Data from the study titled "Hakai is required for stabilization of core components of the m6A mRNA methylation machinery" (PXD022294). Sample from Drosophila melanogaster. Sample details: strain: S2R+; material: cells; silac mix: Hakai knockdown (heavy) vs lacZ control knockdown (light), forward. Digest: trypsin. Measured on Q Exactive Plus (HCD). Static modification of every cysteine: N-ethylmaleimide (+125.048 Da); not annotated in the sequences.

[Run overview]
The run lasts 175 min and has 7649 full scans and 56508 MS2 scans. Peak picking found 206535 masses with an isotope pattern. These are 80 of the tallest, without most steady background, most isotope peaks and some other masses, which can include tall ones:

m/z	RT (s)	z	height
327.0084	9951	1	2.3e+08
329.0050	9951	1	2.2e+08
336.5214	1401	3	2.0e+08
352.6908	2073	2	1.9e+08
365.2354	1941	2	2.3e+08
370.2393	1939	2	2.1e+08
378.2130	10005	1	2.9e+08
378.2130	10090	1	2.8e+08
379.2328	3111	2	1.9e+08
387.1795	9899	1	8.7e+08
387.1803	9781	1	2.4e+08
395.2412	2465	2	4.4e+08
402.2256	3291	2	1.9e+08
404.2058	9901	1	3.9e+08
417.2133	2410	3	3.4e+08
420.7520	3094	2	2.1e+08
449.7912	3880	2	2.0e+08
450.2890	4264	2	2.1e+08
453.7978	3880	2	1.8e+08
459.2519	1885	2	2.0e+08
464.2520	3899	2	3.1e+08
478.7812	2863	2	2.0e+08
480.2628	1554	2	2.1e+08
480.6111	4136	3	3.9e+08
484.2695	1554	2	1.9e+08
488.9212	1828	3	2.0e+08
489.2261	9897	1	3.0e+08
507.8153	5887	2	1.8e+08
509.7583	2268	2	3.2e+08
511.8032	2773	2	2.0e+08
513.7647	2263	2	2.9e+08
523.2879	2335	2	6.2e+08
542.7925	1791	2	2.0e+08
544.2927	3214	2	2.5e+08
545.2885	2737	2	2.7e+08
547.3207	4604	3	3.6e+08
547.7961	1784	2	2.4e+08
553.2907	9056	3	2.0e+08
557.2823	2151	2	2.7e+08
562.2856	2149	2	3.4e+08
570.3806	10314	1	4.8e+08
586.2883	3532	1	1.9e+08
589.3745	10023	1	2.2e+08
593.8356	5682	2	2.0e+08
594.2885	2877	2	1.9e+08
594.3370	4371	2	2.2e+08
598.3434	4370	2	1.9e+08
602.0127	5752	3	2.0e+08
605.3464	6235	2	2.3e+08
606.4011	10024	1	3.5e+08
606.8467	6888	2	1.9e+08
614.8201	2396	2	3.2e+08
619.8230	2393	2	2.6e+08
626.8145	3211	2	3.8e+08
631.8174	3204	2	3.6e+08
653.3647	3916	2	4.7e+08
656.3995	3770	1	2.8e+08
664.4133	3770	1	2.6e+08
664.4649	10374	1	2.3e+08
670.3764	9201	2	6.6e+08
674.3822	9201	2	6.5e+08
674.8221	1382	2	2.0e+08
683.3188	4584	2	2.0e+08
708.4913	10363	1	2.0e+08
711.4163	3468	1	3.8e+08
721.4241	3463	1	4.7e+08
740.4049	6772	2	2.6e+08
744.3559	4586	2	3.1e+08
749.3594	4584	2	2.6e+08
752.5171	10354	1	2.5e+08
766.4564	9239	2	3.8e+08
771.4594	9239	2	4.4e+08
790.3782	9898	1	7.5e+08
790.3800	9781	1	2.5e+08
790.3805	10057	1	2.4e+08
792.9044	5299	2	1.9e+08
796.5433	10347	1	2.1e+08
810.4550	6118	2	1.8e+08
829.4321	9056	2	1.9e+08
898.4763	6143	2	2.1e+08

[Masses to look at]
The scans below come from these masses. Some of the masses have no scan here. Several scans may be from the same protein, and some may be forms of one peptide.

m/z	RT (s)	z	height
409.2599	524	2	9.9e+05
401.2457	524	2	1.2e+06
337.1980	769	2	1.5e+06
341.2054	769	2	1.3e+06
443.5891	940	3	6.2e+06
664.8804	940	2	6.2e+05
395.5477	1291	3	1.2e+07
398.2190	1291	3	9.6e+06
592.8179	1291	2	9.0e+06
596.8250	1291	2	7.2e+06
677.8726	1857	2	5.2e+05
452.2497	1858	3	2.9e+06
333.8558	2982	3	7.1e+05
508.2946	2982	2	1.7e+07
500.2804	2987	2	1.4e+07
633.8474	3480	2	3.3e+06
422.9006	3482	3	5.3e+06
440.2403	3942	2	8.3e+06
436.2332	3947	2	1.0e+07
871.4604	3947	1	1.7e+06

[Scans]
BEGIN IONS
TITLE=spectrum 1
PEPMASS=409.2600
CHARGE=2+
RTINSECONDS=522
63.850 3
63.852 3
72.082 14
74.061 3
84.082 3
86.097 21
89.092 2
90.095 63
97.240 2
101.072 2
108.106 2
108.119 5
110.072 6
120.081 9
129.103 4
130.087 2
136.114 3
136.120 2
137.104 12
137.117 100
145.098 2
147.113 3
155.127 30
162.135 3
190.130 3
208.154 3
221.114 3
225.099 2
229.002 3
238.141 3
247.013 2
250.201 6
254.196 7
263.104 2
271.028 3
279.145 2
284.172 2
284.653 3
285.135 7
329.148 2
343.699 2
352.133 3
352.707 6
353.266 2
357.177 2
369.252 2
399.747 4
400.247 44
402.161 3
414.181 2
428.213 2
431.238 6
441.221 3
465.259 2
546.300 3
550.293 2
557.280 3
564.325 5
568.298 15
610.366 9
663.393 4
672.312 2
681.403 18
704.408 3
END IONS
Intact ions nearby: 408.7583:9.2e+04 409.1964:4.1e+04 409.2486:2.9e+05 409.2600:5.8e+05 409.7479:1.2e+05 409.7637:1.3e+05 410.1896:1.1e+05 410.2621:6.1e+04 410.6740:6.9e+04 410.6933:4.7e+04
Best hit: K(+8)AGAEVVK(+8) - confident
Marked peaks:
ion	m/z
y(1)-H2O	137.117
y(1)	155.127
y(7)	681.403
V immonium	72.082
y(6)	610.366
y(2)	254.196
b(6)	564.325
b(7)	663.393
b(2)	208.154
int GAEV	357.177
y(3)	353.266
b(5)	465.259
int AGAE	329.148

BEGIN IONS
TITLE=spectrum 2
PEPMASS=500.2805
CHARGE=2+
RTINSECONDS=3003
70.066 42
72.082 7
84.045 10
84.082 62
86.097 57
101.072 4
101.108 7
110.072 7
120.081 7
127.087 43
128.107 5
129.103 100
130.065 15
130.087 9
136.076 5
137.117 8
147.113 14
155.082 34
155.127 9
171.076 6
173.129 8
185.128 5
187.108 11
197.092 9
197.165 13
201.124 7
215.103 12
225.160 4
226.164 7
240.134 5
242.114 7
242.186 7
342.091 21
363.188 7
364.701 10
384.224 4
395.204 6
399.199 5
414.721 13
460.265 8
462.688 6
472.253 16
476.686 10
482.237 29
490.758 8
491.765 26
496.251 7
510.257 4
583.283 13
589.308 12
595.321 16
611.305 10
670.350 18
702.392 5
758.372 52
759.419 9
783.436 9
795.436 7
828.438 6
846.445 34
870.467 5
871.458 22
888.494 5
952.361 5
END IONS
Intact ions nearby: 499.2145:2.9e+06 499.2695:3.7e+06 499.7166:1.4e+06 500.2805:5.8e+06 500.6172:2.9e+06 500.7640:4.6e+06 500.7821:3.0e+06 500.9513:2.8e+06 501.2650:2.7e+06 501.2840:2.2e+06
Best hit: KIFTFSEK - confident
Marked peaks:
ion	m/z
y(1)-H2O	129.103
K-NH3 immonium	84.082
L/I immonium	86.097
y(6)	758.372
p-NH3 2+	491.765
y(7)	871.458
y(1)	147.113
y(5)	611.305
E-H2O immonium	84.045
y(1)-NH3	130.087
a(1)	101.108
F immonium	120.081
y(3)	363.188
b(2)	242.186
b(2)-NH3	225.160
y(4)	510.257
Probable co-eluting peptide: QKIHPTSIISGYR (3+, m/z 500.62): y(3) 395.204, y(4) 482.237, y(5) 595.321, y(7) 795.436

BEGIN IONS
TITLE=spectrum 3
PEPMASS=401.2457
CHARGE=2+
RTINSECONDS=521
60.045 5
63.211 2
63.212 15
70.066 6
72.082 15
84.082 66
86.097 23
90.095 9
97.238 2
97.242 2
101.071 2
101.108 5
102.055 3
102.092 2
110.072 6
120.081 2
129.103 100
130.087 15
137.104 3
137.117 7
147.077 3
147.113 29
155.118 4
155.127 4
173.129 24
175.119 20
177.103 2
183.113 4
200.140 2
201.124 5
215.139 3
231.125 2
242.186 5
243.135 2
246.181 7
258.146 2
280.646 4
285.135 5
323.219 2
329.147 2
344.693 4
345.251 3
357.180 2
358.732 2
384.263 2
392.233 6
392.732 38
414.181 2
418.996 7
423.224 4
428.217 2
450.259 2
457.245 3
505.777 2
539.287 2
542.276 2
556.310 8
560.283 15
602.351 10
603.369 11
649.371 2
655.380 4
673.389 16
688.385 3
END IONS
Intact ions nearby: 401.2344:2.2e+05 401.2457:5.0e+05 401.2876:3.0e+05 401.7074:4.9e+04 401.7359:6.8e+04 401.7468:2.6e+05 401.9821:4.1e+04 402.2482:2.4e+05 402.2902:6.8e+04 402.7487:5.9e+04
Best hit: KAGAEVVK - fairly confident
Marked peaks:
ion	m/z
y(1)-H2O	129.103
K-NH3 immonium	84.082
p-NH3 2+	392.732
y(1)	147.113
y(7)	673.389
y(1)-NH3	130.087
V immonium	72.082
y(6)	602.351
b(6)	556.310
y(2)	246.181
a(1)	101.108
b(2)-NH3	183.113
b(7)	655.380
y(3)	345.251
E immonium	102.055
b(5)	457.245
b(2)	200.140
b(6)-NH3	539.287
int AGAE	329.147
int GAEV	357.180

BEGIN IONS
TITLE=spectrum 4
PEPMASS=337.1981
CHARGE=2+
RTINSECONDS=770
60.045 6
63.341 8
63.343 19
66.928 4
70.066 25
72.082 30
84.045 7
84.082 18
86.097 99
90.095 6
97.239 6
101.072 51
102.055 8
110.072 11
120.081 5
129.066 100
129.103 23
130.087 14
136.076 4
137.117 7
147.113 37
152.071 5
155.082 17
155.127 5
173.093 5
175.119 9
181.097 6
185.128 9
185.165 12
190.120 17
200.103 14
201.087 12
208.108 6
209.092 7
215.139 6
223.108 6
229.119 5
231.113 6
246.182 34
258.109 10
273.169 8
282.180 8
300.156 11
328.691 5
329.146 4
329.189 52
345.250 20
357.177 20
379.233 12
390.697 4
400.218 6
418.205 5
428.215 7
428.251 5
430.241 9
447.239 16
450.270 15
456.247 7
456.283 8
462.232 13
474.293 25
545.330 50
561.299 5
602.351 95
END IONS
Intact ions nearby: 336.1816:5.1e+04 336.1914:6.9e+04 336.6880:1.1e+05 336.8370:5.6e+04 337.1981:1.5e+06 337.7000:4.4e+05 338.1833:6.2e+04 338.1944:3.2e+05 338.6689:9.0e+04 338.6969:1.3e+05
Relative to scan 3, this peptide measures about 128.10 Da lighter. The peaks in common include scan 3's y(1), y(2), y(3) and y(6). Shifted by that mass: that scan's b(5) to 329.146 (b(4) here), b(6) to 428.215 (b(5) here).
Best hit: AGAEVVK - confident
Marked peaks:
ion	m/z
b(2)	129.066
y(6)	602.351
a(2)	101.072
y(5)	545.330
y(1)	147.113
y(2)	246.182
V immonium	72.082
y(4)	474.293
y(1)-H2O	129.103
int GAEV	357.177
y(3)	345.250
K-NH3 immonium	84.082
y(1)-NH3	130.087
b(3)	200.103
int AE	201.087
int AEV	300.156
int GAE	258.109
E immonium	102.055
y(4)-H2O	456.283
y(5) 2+	273.169
E-H2O immonium	84.045
b(5)	428.215
a(5)	400.218
int AE-CO	173.093
int EV	229.119
b(4)	329.146

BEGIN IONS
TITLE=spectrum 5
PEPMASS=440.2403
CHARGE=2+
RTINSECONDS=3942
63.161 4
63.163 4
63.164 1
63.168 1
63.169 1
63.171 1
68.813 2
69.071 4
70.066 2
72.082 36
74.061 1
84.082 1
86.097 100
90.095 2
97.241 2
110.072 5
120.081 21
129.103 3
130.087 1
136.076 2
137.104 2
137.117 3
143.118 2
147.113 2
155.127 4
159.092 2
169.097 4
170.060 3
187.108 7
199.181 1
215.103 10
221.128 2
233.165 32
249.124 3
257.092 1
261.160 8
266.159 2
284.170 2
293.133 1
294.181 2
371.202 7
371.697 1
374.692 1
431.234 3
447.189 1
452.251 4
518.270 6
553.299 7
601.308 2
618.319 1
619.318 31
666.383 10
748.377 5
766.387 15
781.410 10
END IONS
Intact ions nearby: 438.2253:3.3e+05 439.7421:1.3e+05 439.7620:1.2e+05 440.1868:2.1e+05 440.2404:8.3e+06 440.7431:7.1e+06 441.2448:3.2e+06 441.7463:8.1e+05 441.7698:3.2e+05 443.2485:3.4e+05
Best hit: IFTFSEK(+8) - confident
Marked peaks:
ion	m/z
L/I immonium	86.097
a(2)	233.165
y(5)	619.318
F immonium	120.081
y(6)	766.387
b(2)	261.160
y(3)	371.202
y(4)	518.270
y(6)-H2O	748.377
y(1)	155.127
int FT	249.124
p-H2O 2+	431.234
y(1)-H2O	137.117
y(2)	284.170
y(5)-H2O	601.308
y(2)-H2O	266.159
int FT-CO	221.128
T immonium	74.061
y(6)-H2O 2+	374.692

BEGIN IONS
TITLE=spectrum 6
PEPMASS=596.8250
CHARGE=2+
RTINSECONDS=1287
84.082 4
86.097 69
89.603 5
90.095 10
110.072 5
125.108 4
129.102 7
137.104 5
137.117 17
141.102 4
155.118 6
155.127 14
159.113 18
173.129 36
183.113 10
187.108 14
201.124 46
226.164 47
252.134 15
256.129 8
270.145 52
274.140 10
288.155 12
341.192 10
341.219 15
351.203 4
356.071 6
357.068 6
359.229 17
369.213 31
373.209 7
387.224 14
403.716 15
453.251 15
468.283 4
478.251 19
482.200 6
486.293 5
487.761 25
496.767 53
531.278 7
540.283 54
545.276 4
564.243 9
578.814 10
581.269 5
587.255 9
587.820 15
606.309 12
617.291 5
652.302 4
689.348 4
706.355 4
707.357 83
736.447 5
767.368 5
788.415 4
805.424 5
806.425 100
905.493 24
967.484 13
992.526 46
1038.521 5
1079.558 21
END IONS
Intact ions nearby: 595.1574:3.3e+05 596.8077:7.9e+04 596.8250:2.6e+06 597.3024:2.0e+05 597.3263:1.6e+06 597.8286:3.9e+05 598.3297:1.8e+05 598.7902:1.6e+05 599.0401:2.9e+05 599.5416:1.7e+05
Best hit: LSSVVTQHDAK(+8) - confident
Marked peaks:
ion	m/z
y(7)	806.425
y(6)	707.357
L/I immonium	86.097
y(10) 2+	540.283
y(9) 2+	496.767
b(3)-H2O	270.145
y(2)	226.164
y(9)	992.526
b(2)	201.124
a(2)	173.129
b(4)-H2O	369.213
y(9)-H2O 2+	487.761
y(8)	905.493
y(10)	1079.558
y(4)	478.251
int SV-CO	159.113
a(4)	359.229
y(1)-H2O	137.117
y(7) 2+	403.716
y(8) 2+	453.251
p-H2O 2+	587.820
b(4)	387.224
int SV	187.108
y(1)	155.127
b(9)	967.484
b(3)	288.155
y(5)	606.309
y(3)	341.192
b(2)-H2O	183.113
int SSV	274.140
int SSV-H2O	256.129
int SSVV	373.209
y(10)-H2O 2+	531.278
int TQHD	482.200
H immonium	110.072
b(5)	486.293
b(10)	1038.521
y(7)-H2O	788.415
y(6)-H2O	689.348
b(5)-H2O	468.283

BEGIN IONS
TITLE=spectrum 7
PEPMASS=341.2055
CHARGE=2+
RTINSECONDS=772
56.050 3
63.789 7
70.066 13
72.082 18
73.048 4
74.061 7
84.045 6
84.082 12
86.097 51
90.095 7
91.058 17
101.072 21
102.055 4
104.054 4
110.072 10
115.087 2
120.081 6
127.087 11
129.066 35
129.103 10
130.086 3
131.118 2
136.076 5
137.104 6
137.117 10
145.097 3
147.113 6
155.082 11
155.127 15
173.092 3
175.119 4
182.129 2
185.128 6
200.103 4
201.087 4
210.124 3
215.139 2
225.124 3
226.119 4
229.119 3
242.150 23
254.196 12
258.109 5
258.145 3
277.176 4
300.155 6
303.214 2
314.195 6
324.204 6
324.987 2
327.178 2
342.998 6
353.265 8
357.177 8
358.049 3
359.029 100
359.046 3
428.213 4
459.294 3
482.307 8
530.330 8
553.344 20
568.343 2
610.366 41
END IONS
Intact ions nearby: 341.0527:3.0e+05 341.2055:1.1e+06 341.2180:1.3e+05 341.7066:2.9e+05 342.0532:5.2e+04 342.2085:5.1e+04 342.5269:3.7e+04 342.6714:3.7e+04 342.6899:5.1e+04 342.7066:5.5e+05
Against scan 4, the neutral mass is about 8.01 Da heavier. Recurring here: that scan's b(2), b(3) and b(5). Moved by the same mass: scan 4's y(1) to 155.127, y(2) to 254.196, y(3) to 353.265, y(4) to 482.307, y(5) to 553.344.
Best hit: AGAEVVK(+8) - confident
Marked peaks:
ion	m/z
y(6)	610.366
b(2)	129.066
a(2)	101.072
y(5)	553.344
V immonium	72.082
y(1)	155.127
y(2)	254.196
y(1)-H2O	137.117
y(4)	482.307
int GAEV	357.177
y(3)	353.265
E-H2O immonium	84.045
int AEV	300.155
int GAE	258.109
b(5)	428.213
E immonium	102.055
b(3)	200.103
y(5) 2+	277.176

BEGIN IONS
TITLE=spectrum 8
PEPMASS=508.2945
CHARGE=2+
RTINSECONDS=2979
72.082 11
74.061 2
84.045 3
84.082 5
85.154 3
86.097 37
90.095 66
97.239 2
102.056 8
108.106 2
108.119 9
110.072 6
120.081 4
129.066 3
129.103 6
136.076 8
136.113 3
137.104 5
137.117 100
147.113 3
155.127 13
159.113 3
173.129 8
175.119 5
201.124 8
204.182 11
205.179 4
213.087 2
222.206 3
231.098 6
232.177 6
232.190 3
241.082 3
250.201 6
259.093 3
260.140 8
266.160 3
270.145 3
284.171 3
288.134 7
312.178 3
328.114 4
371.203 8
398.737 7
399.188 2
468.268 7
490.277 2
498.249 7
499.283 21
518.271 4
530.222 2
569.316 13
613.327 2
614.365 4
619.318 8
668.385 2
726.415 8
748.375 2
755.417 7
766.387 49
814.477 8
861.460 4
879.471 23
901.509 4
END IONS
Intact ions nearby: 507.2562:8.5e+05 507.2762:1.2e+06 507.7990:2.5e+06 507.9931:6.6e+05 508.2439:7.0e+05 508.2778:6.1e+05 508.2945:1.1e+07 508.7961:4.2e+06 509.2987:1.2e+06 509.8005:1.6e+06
Compared with scan 5, the neutral mass is about 136.11 Da heavier. Recurring here: that scan's y(1), y(2), y(3), y(4), y(5) and y(6).
Best hit: K(+8)IFTFSEK(+8) - confident
Marked peaks:
ion	m/z
y(1)-H2O	137.117
y(6)	766.387
L/I immonium	86.097
y(7)	879.471
p-H2O 2+	499.283
y(1)	155.127
y(3)	371.203
y(5)	619.318
E immonium	102.056
b(2)	250.201
b(7)	861.460
F immonium	120.081
y(4)	518.271
a(2)	222.206
E-H2O immonium	84.045
y(2)	284.171
b(2)-H2O	232.190
y(2)-H2O	266.160
y(6)-H2O	748.375
T immonium	74.061

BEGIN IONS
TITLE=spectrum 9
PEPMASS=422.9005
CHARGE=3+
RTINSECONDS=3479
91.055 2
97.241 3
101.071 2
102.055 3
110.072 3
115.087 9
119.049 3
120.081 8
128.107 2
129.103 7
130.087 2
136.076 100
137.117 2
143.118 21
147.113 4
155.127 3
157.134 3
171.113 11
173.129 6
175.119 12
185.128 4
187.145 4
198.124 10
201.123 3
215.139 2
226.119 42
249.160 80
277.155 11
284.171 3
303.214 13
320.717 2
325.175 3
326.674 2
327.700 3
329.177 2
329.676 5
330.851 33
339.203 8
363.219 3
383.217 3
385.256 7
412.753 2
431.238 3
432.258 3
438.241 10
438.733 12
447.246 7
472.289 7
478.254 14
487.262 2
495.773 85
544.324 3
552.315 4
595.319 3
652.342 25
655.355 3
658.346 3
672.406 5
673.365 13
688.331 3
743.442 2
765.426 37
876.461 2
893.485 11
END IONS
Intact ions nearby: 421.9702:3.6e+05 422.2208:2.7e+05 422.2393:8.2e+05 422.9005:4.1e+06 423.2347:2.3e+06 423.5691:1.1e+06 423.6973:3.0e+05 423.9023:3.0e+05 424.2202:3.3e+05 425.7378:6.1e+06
Best hit: YLPQLGYEKR - confident
Marked peaks:
ion	m/z
Y immonium	136.076
y(8) 2+	495.773
a(2)	249.160
int PQ	226.119
y(6)	765.426
y(8) 3+	330.851
y(5)	652.342
int LG-CO	143.118
y(2)	303.214
y(7)-NH3 2+	438.733
y(1)	175.119
b(2)	277.155
y(7)	893.485
int LG	171.113
int PQ-CO	198.124
y(7)-H2O 2+	438.241
int LPQ	339.203
y(7) 2+	447.246
y(9) 2+	552.315
y(4)	595.319
y(6) 2+	383.217
int PQLGYE	688.331
y(3)	432.258
E immonium	102.055
Q immonium	101.071
y(7)-NH3	876.461
y(8)-NH3 2+	487.262
y(5) 2+	326.674

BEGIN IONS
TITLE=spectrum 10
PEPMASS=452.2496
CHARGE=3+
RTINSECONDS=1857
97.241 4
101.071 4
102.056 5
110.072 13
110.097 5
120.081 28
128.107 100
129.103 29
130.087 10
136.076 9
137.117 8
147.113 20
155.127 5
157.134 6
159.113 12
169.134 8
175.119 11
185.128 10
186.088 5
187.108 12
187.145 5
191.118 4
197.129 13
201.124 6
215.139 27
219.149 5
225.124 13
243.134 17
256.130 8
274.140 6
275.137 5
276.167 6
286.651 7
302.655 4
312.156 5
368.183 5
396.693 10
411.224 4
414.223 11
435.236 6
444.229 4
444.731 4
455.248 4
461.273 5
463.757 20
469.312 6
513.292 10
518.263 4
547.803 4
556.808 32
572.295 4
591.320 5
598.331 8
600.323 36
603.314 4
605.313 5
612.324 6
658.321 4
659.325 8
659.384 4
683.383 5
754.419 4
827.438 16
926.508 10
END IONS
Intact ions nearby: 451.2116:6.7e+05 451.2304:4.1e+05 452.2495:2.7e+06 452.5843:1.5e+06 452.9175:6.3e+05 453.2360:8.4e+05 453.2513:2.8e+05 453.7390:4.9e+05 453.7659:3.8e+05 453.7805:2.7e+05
Best hit: (ac)-LSSVVTQHDAKK - fairly confident
Marked peaks:
ion	m/z
a(1)	128.107
y(11) 2+	600.323
y(10) 2+	556.808
y(1)-H2O	129.103
a(2)	215.139
y(1)	147.113
y(8) 2+	463.757
b(2)	243.134
y(7)	827.438
b(2)-H2O	225.124
H immonium	110.072
int SV	187.108
int SV-CO	159.113
y(7) 2+	414.223
y(1)-NH3	130.087
y(9) 2+	513.292
y(8)	926.508
int SSV-H2O	256.130
y(5)	598.331
int SSV	274.140
int VT	201.124
b(3)-H2O	312.156
y(4)	461.273
y(11)-H2O 2+	591.320
y(10)-H2O 2+	547.803
b(4)-H2O	411.224
y(8)-NH3 2+	455.248
Q immonium	101.071

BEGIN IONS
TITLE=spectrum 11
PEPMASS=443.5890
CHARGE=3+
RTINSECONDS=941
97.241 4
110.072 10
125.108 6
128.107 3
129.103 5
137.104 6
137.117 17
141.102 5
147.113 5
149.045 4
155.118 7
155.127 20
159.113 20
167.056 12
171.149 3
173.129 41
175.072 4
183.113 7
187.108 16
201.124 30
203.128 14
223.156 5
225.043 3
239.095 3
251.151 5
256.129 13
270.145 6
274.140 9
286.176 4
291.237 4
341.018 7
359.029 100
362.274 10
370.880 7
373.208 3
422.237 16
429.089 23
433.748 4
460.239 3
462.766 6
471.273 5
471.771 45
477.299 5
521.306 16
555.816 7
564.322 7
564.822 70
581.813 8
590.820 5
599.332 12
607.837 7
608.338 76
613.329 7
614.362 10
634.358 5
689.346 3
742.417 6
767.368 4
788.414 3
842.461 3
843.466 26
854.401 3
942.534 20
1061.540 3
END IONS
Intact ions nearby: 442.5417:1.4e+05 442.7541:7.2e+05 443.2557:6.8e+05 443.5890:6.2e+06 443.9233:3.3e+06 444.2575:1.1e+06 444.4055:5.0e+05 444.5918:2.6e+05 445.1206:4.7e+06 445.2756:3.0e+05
Compared with scan 6, the neutral mass is about 136.11 Da heavier. Recurring here: scan 6's b(2) and y(1). Shifted by that mass: that scan's y(2) to 362.274 (y(3) here), y(3) to 477.299 (y(4) here), y(4) to 614.362 (y(5) here), y(5) to 742.417 (y(6) here), y(6) to 843.466 (y(7) here).
Best hit: LSSVVTQHDAK(+8)K(+8) - confident
Marked peaks:
ion	m/z
y(11) 2+	608.338
y(10) 2+	564.822
y(8) 2+	471.771
a(2)	173.129
b(2)	201.124
y(7)	843.466
int SV-CO	159.113
y(8)	942.534
y(1)	155.127
y(1)-H2O	137.117
y(9) 2+	521.306
int SV	187.108
y(7) 2+	422.237
int SSV-H2O	256.129
y(11)-H2O 2+	599.332
y(5)	614.362
y(3)	362.274
H immonium	110.072
int SSV	274.140
y(10)-H2O 2+	555.816
b(2)-H2O	183.113
y(6)	742.417
y(8)-H2O 2+	462.766
b(3)-H2O	270.145
y(4)	477.299
int SS	175.072
int SVV	286.176
y(2)	291.237
int HDAK(+8)	460.239
int SSVV	373.208

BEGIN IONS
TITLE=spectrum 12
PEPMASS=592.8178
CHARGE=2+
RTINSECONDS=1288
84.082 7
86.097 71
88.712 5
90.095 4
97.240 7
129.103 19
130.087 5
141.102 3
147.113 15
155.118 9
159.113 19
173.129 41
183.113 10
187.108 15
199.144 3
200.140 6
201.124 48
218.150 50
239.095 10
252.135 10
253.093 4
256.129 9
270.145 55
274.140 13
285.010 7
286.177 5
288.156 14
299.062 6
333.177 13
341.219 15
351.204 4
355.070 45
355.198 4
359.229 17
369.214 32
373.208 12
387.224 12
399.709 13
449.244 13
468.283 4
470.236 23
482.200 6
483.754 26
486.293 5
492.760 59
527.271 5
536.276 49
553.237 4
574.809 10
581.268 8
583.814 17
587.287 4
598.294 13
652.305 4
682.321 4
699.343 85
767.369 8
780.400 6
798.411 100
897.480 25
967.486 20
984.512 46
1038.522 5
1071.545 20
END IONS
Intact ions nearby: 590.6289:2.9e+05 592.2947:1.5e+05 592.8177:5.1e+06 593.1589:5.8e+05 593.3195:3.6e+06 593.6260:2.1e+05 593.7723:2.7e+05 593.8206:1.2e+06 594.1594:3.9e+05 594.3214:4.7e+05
Against scan 6, the neutral mass is about 8.01 Da lighter. The peaks in common include that scan's b(2), b(3), b(4), b(5), b(9) and b(10). Moved by the same mass: that scan's y(1) to 147.113, y(2) to 218.150, y(3) to 333.177, y(4) to 470.236, y(5) to 598.294.
Best hit: LSSVVTQHDAK - confident
Marked peaks:
ion	m/z
y(7)	798.411
y(6)	699.343
L/I immonium	86.097
y(9) 2+	492.760
b(3)-H2O	270.145
y(2)	218.150
y(10) 2+	536.276
b(2)	201.124
y(9)	984.512
a(2)	173.129
b(4)-H2O	369.214
y(9)-H2O 2+	483.754
y(8)	897.480
y(4)	470.236
y(10)	1071.545
b(9)	967.486
int SV-CO	159.113
y(1)-H2O	129.103
p-H2O 2+	583.814
a(4)	359.229
y(1)	147.113
int SV	187.108
b(3)	288.156
y(7) 2+	399.709
y(5)	598.294
y(8) 2+	449.244
y(3)	333.177
int SSV	274.140
int SSVV	373.208
b(4)	387.224
b(2)-H2O	183.113
int SSV-H2O	256.129
y(5)-NH3	581.268
K-NH3 immonium	84.082
int TQHD	482.200
y(7)-H2O	780.400
y(2)-H2O	200.140
y(10)-H2O 2+	527.271
b(5)	486.293
y(1)-NH3	130.087
b(10)	1038.522
int SVV	286.177
int HD	253.093
b(5)-H2O	468.283
y(6)-NH3	682.321
int VV	199.144

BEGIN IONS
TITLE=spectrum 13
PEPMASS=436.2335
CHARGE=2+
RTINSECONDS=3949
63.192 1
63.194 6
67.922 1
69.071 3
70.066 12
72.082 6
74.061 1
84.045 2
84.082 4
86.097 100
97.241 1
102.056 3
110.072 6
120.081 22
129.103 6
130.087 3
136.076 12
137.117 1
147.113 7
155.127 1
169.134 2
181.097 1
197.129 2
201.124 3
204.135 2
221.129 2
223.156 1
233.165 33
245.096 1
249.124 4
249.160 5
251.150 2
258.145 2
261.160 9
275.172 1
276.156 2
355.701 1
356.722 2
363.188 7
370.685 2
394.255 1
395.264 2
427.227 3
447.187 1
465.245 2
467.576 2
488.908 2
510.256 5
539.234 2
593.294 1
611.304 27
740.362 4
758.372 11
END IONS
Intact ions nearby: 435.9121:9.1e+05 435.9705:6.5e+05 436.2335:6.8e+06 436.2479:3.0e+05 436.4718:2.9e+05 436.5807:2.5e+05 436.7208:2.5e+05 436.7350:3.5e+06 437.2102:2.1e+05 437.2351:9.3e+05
Against scan 5, this peptide measures about 8.01 Da lighter. The peaks in common include that scan's b(2). Shifted by that mass: scan 5's y(1) to 147.113, y(2) to 276.156, y(3) to 363.188, y(4) to 510.256, y(5) to 611.304.
Best hit: IFTFSEK - confident
Marked peaks:
ion	m/z
L/I immonium	86.097
a(2)	233.165
y(5)	611.304
F immonium	120.081
y(6)	758.372
b(2)	261.160
y(3)	363.188
y(1)	147.113
y(1)-H2O	129.103
y(4)	510.256
K-NH3 immonium	84.082
y(6)-H2O	740.362
int FT	249.124
E immonium	102.056
y(1)-NH3	130.087
p-H2O 2+	427.227
y(2)	276.156
E-H2O immonium	84.045
y(6)-H2O 2+	370.685
int FT-CO	221.129
y(2)-H2O	258.145
y(5)-H2O	593.294
T immonium	74.061

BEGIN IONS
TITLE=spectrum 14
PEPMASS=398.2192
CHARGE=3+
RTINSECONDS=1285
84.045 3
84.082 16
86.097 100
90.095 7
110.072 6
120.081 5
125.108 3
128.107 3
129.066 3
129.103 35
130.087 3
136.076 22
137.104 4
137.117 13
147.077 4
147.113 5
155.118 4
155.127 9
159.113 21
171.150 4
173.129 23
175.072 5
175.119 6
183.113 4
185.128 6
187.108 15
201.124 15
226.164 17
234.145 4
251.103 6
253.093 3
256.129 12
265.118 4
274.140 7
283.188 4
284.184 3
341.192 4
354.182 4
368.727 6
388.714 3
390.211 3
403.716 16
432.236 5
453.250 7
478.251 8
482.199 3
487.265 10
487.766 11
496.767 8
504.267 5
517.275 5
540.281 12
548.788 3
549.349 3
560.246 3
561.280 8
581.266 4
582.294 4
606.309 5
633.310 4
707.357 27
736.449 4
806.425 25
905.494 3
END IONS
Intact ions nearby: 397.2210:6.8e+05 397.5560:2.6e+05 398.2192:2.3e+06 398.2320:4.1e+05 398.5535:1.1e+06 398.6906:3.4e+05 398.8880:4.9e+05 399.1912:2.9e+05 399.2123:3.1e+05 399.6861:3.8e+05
The same neutral mass as scan 6, at another charge and at about the same time. The peaks in common include that scan's y(5), y(6), y(7), y(7) 2+, y(8), y(8) 2+, y(9) 2+ and y(10) 2+.
Best hit: LSSVVTQHDAK(+8) - confident
Marked peaks:
ion	m/z
L/I immonium	86.097
y(6)	707.357
y(7)	806.425
a(2)	173.129
int SV-CO	159.113
y(2)	226.164
y(7) 2+	403.716
int SV	187.108
b(2)	201.124
y(1)-H2O	137.117
int SSV-H2O	256.129
y(10) 2+	540.281
y(9)-H2O 2+	487.766
y(1)	155.127
y(9) 2+	496.767
y(4)	478.251
int SSV	274.140
y(8) 2+	453.250
H immonium	110.072
int SS	175.072
y(5)	606.309
int SS-CO	147.077
y(3)	341.192
b(2)-H2O	183.113
y(6) 2+	354.182
int TQHD	482.199
y(8)	905.494
Q-NH3 immonium	84.045
int HD	253.093

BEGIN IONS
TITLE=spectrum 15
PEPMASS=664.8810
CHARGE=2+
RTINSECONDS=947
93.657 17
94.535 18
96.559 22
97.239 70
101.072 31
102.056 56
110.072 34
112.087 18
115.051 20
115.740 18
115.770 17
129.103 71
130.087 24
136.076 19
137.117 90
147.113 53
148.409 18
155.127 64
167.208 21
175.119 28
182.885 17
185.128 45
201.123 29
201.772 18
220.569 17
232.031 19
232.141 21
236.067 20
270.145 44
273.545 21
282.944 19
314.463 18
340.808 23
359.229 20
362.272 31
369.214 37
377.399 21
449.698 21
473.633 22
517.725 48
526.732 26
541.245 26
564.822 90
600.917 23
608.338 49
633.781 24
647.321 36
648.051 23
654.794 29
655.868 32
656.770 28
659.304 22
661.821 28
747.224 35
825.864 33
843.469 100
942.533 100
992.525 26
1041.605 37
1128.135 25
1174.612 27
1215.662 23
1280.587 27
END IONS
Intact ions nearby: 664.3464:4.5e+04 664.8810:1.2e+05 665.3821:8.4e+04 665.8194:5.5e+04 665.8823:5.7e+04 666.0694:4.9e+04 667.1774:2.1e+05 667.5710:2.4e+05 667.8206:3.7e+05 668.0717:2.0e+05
The same neutral mass as scan 11, at another charge and at about the same time. The peaks in common include that scan's b(2), y(1), y(3), y(7), y(8), y(10) 2+ and y(11) 2+.
Best hit: LSSVVTQHDAK(+8)K(+8) - confident
Marked peaks:
ion	m/z
y(7)	843.469
y(8)	942.533
y(1)-H2O	137.117
y(10) 2+	564.822
y(1)	155.127
y(11) 2+	608.338
b(3)-H2O	270.145
b(4)-H2O	369.214
y(9)	1041.605
H immonium	110.072
p-H2O 2+	655.868
Q immonium	101.072
y(3)	362.272
b(2)	201.123
y(11)	1215.662

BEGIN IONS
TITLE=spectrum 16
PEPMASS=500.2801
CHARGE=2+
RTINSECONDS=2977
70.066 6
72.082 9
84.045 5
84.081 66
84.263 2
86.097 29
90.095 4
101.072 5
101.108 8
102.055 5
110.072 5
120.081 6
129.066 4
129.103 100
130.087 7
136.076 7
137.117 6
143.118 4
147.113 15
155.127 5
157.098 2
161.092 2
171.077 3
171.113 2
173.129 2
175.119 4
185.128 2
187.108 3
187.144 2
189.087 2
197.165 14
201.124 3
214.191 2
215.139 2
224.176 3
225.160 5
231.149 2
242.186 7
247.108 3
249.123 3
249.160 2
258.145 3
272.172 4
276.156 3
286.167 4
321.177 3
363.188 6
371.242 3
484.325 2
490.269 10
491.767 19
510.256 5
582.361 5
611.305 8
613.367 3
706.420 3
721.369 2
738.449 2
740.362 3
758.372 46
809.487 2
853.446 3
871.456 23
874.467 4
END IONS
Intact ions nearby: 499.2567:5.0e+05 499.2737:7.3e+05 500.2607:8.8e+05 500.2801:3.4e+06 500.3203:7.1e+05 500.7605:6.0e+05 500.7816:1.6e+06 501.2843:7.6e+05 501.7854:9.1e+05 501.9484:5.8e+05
The same precursor as scan 2 and at about the same time. The peaks in common include scan 2's b(2), y(1), y(3), y(4), y(5), y(6) and y(7).
Best hit: KIFTFSEK - confident
Marked peaks:
ion	m/z
y(1)-H2O	129.103
K-NH3 immonium	84.081
y(6)	758.372
L/I immonium	86.097
y(7)	871.456
p-NH3 2+	491.767
y(1)	147.113
a(1)	101.108
y(5)	611.305
y(1)-NH3	130.087
b(2)	242.186
F immonium	120.081
y(3)	363.188
E immonium	102.055
b(2)-NH3	225.160
y(4)	510.256
E-H2O immonium	84.045
b(7)	853.446
y(2)	276.156
b(3)-H2O	371.242
y(2)-H2O	258.145
b(2)-H2O	224.176
y(6)-H2O	740.362
a(2)	214.191

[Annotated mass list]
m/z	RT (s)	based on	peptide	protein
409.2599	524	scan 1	K(+8)AGAEVVK(+8)	TyrRS
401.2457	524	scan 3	KAGAEVVK	TyrRS
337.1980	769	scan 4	AGAEVVK	TyrRS
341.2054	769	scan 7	AGAEVVK(+8)	TyrRS
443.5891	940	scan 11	LSSVVTQHDAK(+8)K(+8)	TyrRS
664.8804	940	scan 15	LSSVVTQHDAK(+8)K(+8)	TyrRS
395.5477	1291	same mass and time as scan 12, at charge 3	LSSVVTQHDAK	TyrRS
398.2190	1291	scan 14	LSSVVTQHDAK(+8)	TyrRS
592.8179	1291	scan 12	LSSVVTQHDAK	TyrRS
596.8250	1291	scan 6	LSSVVTQHDAK(+8)	TyrRS
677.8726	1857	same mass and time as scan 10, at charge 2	(ac)-LSSVVTQHDAKK	TyrRS
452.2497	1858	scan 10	(ac)-LSSVVTQHDAKK	TyrRS
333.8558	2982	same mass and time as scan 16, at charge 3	KIFTFSEK	TyrRS
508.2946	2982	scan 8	K(+8)IFTFSEK(+8)	TyrRS
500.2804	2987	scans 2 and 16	KIFTFSEK	TyrRS
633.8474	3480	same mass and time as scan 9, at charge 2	YLPQLGYEKR	TyrRS
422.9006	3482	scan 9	YLPQLGYEKR	TyrRS
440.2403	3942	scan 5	IFTFSEK(+8)	TyrRS
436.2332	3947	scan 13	IFTFSEK	TyrRS
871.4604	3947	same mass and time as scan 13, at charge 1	IFTFSEK	TyrRS

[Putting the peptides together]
- Scans 1, 2, 3, 4, 5, 6, 7, 8, 9, 10, 11, 12, 13, 14, 15 and 16: 7 peptides of Tyrosine--tRNA ligase (TyrRS, Q9VV60). These scans cover residues 135-153 and 189-206 of its 525 residues.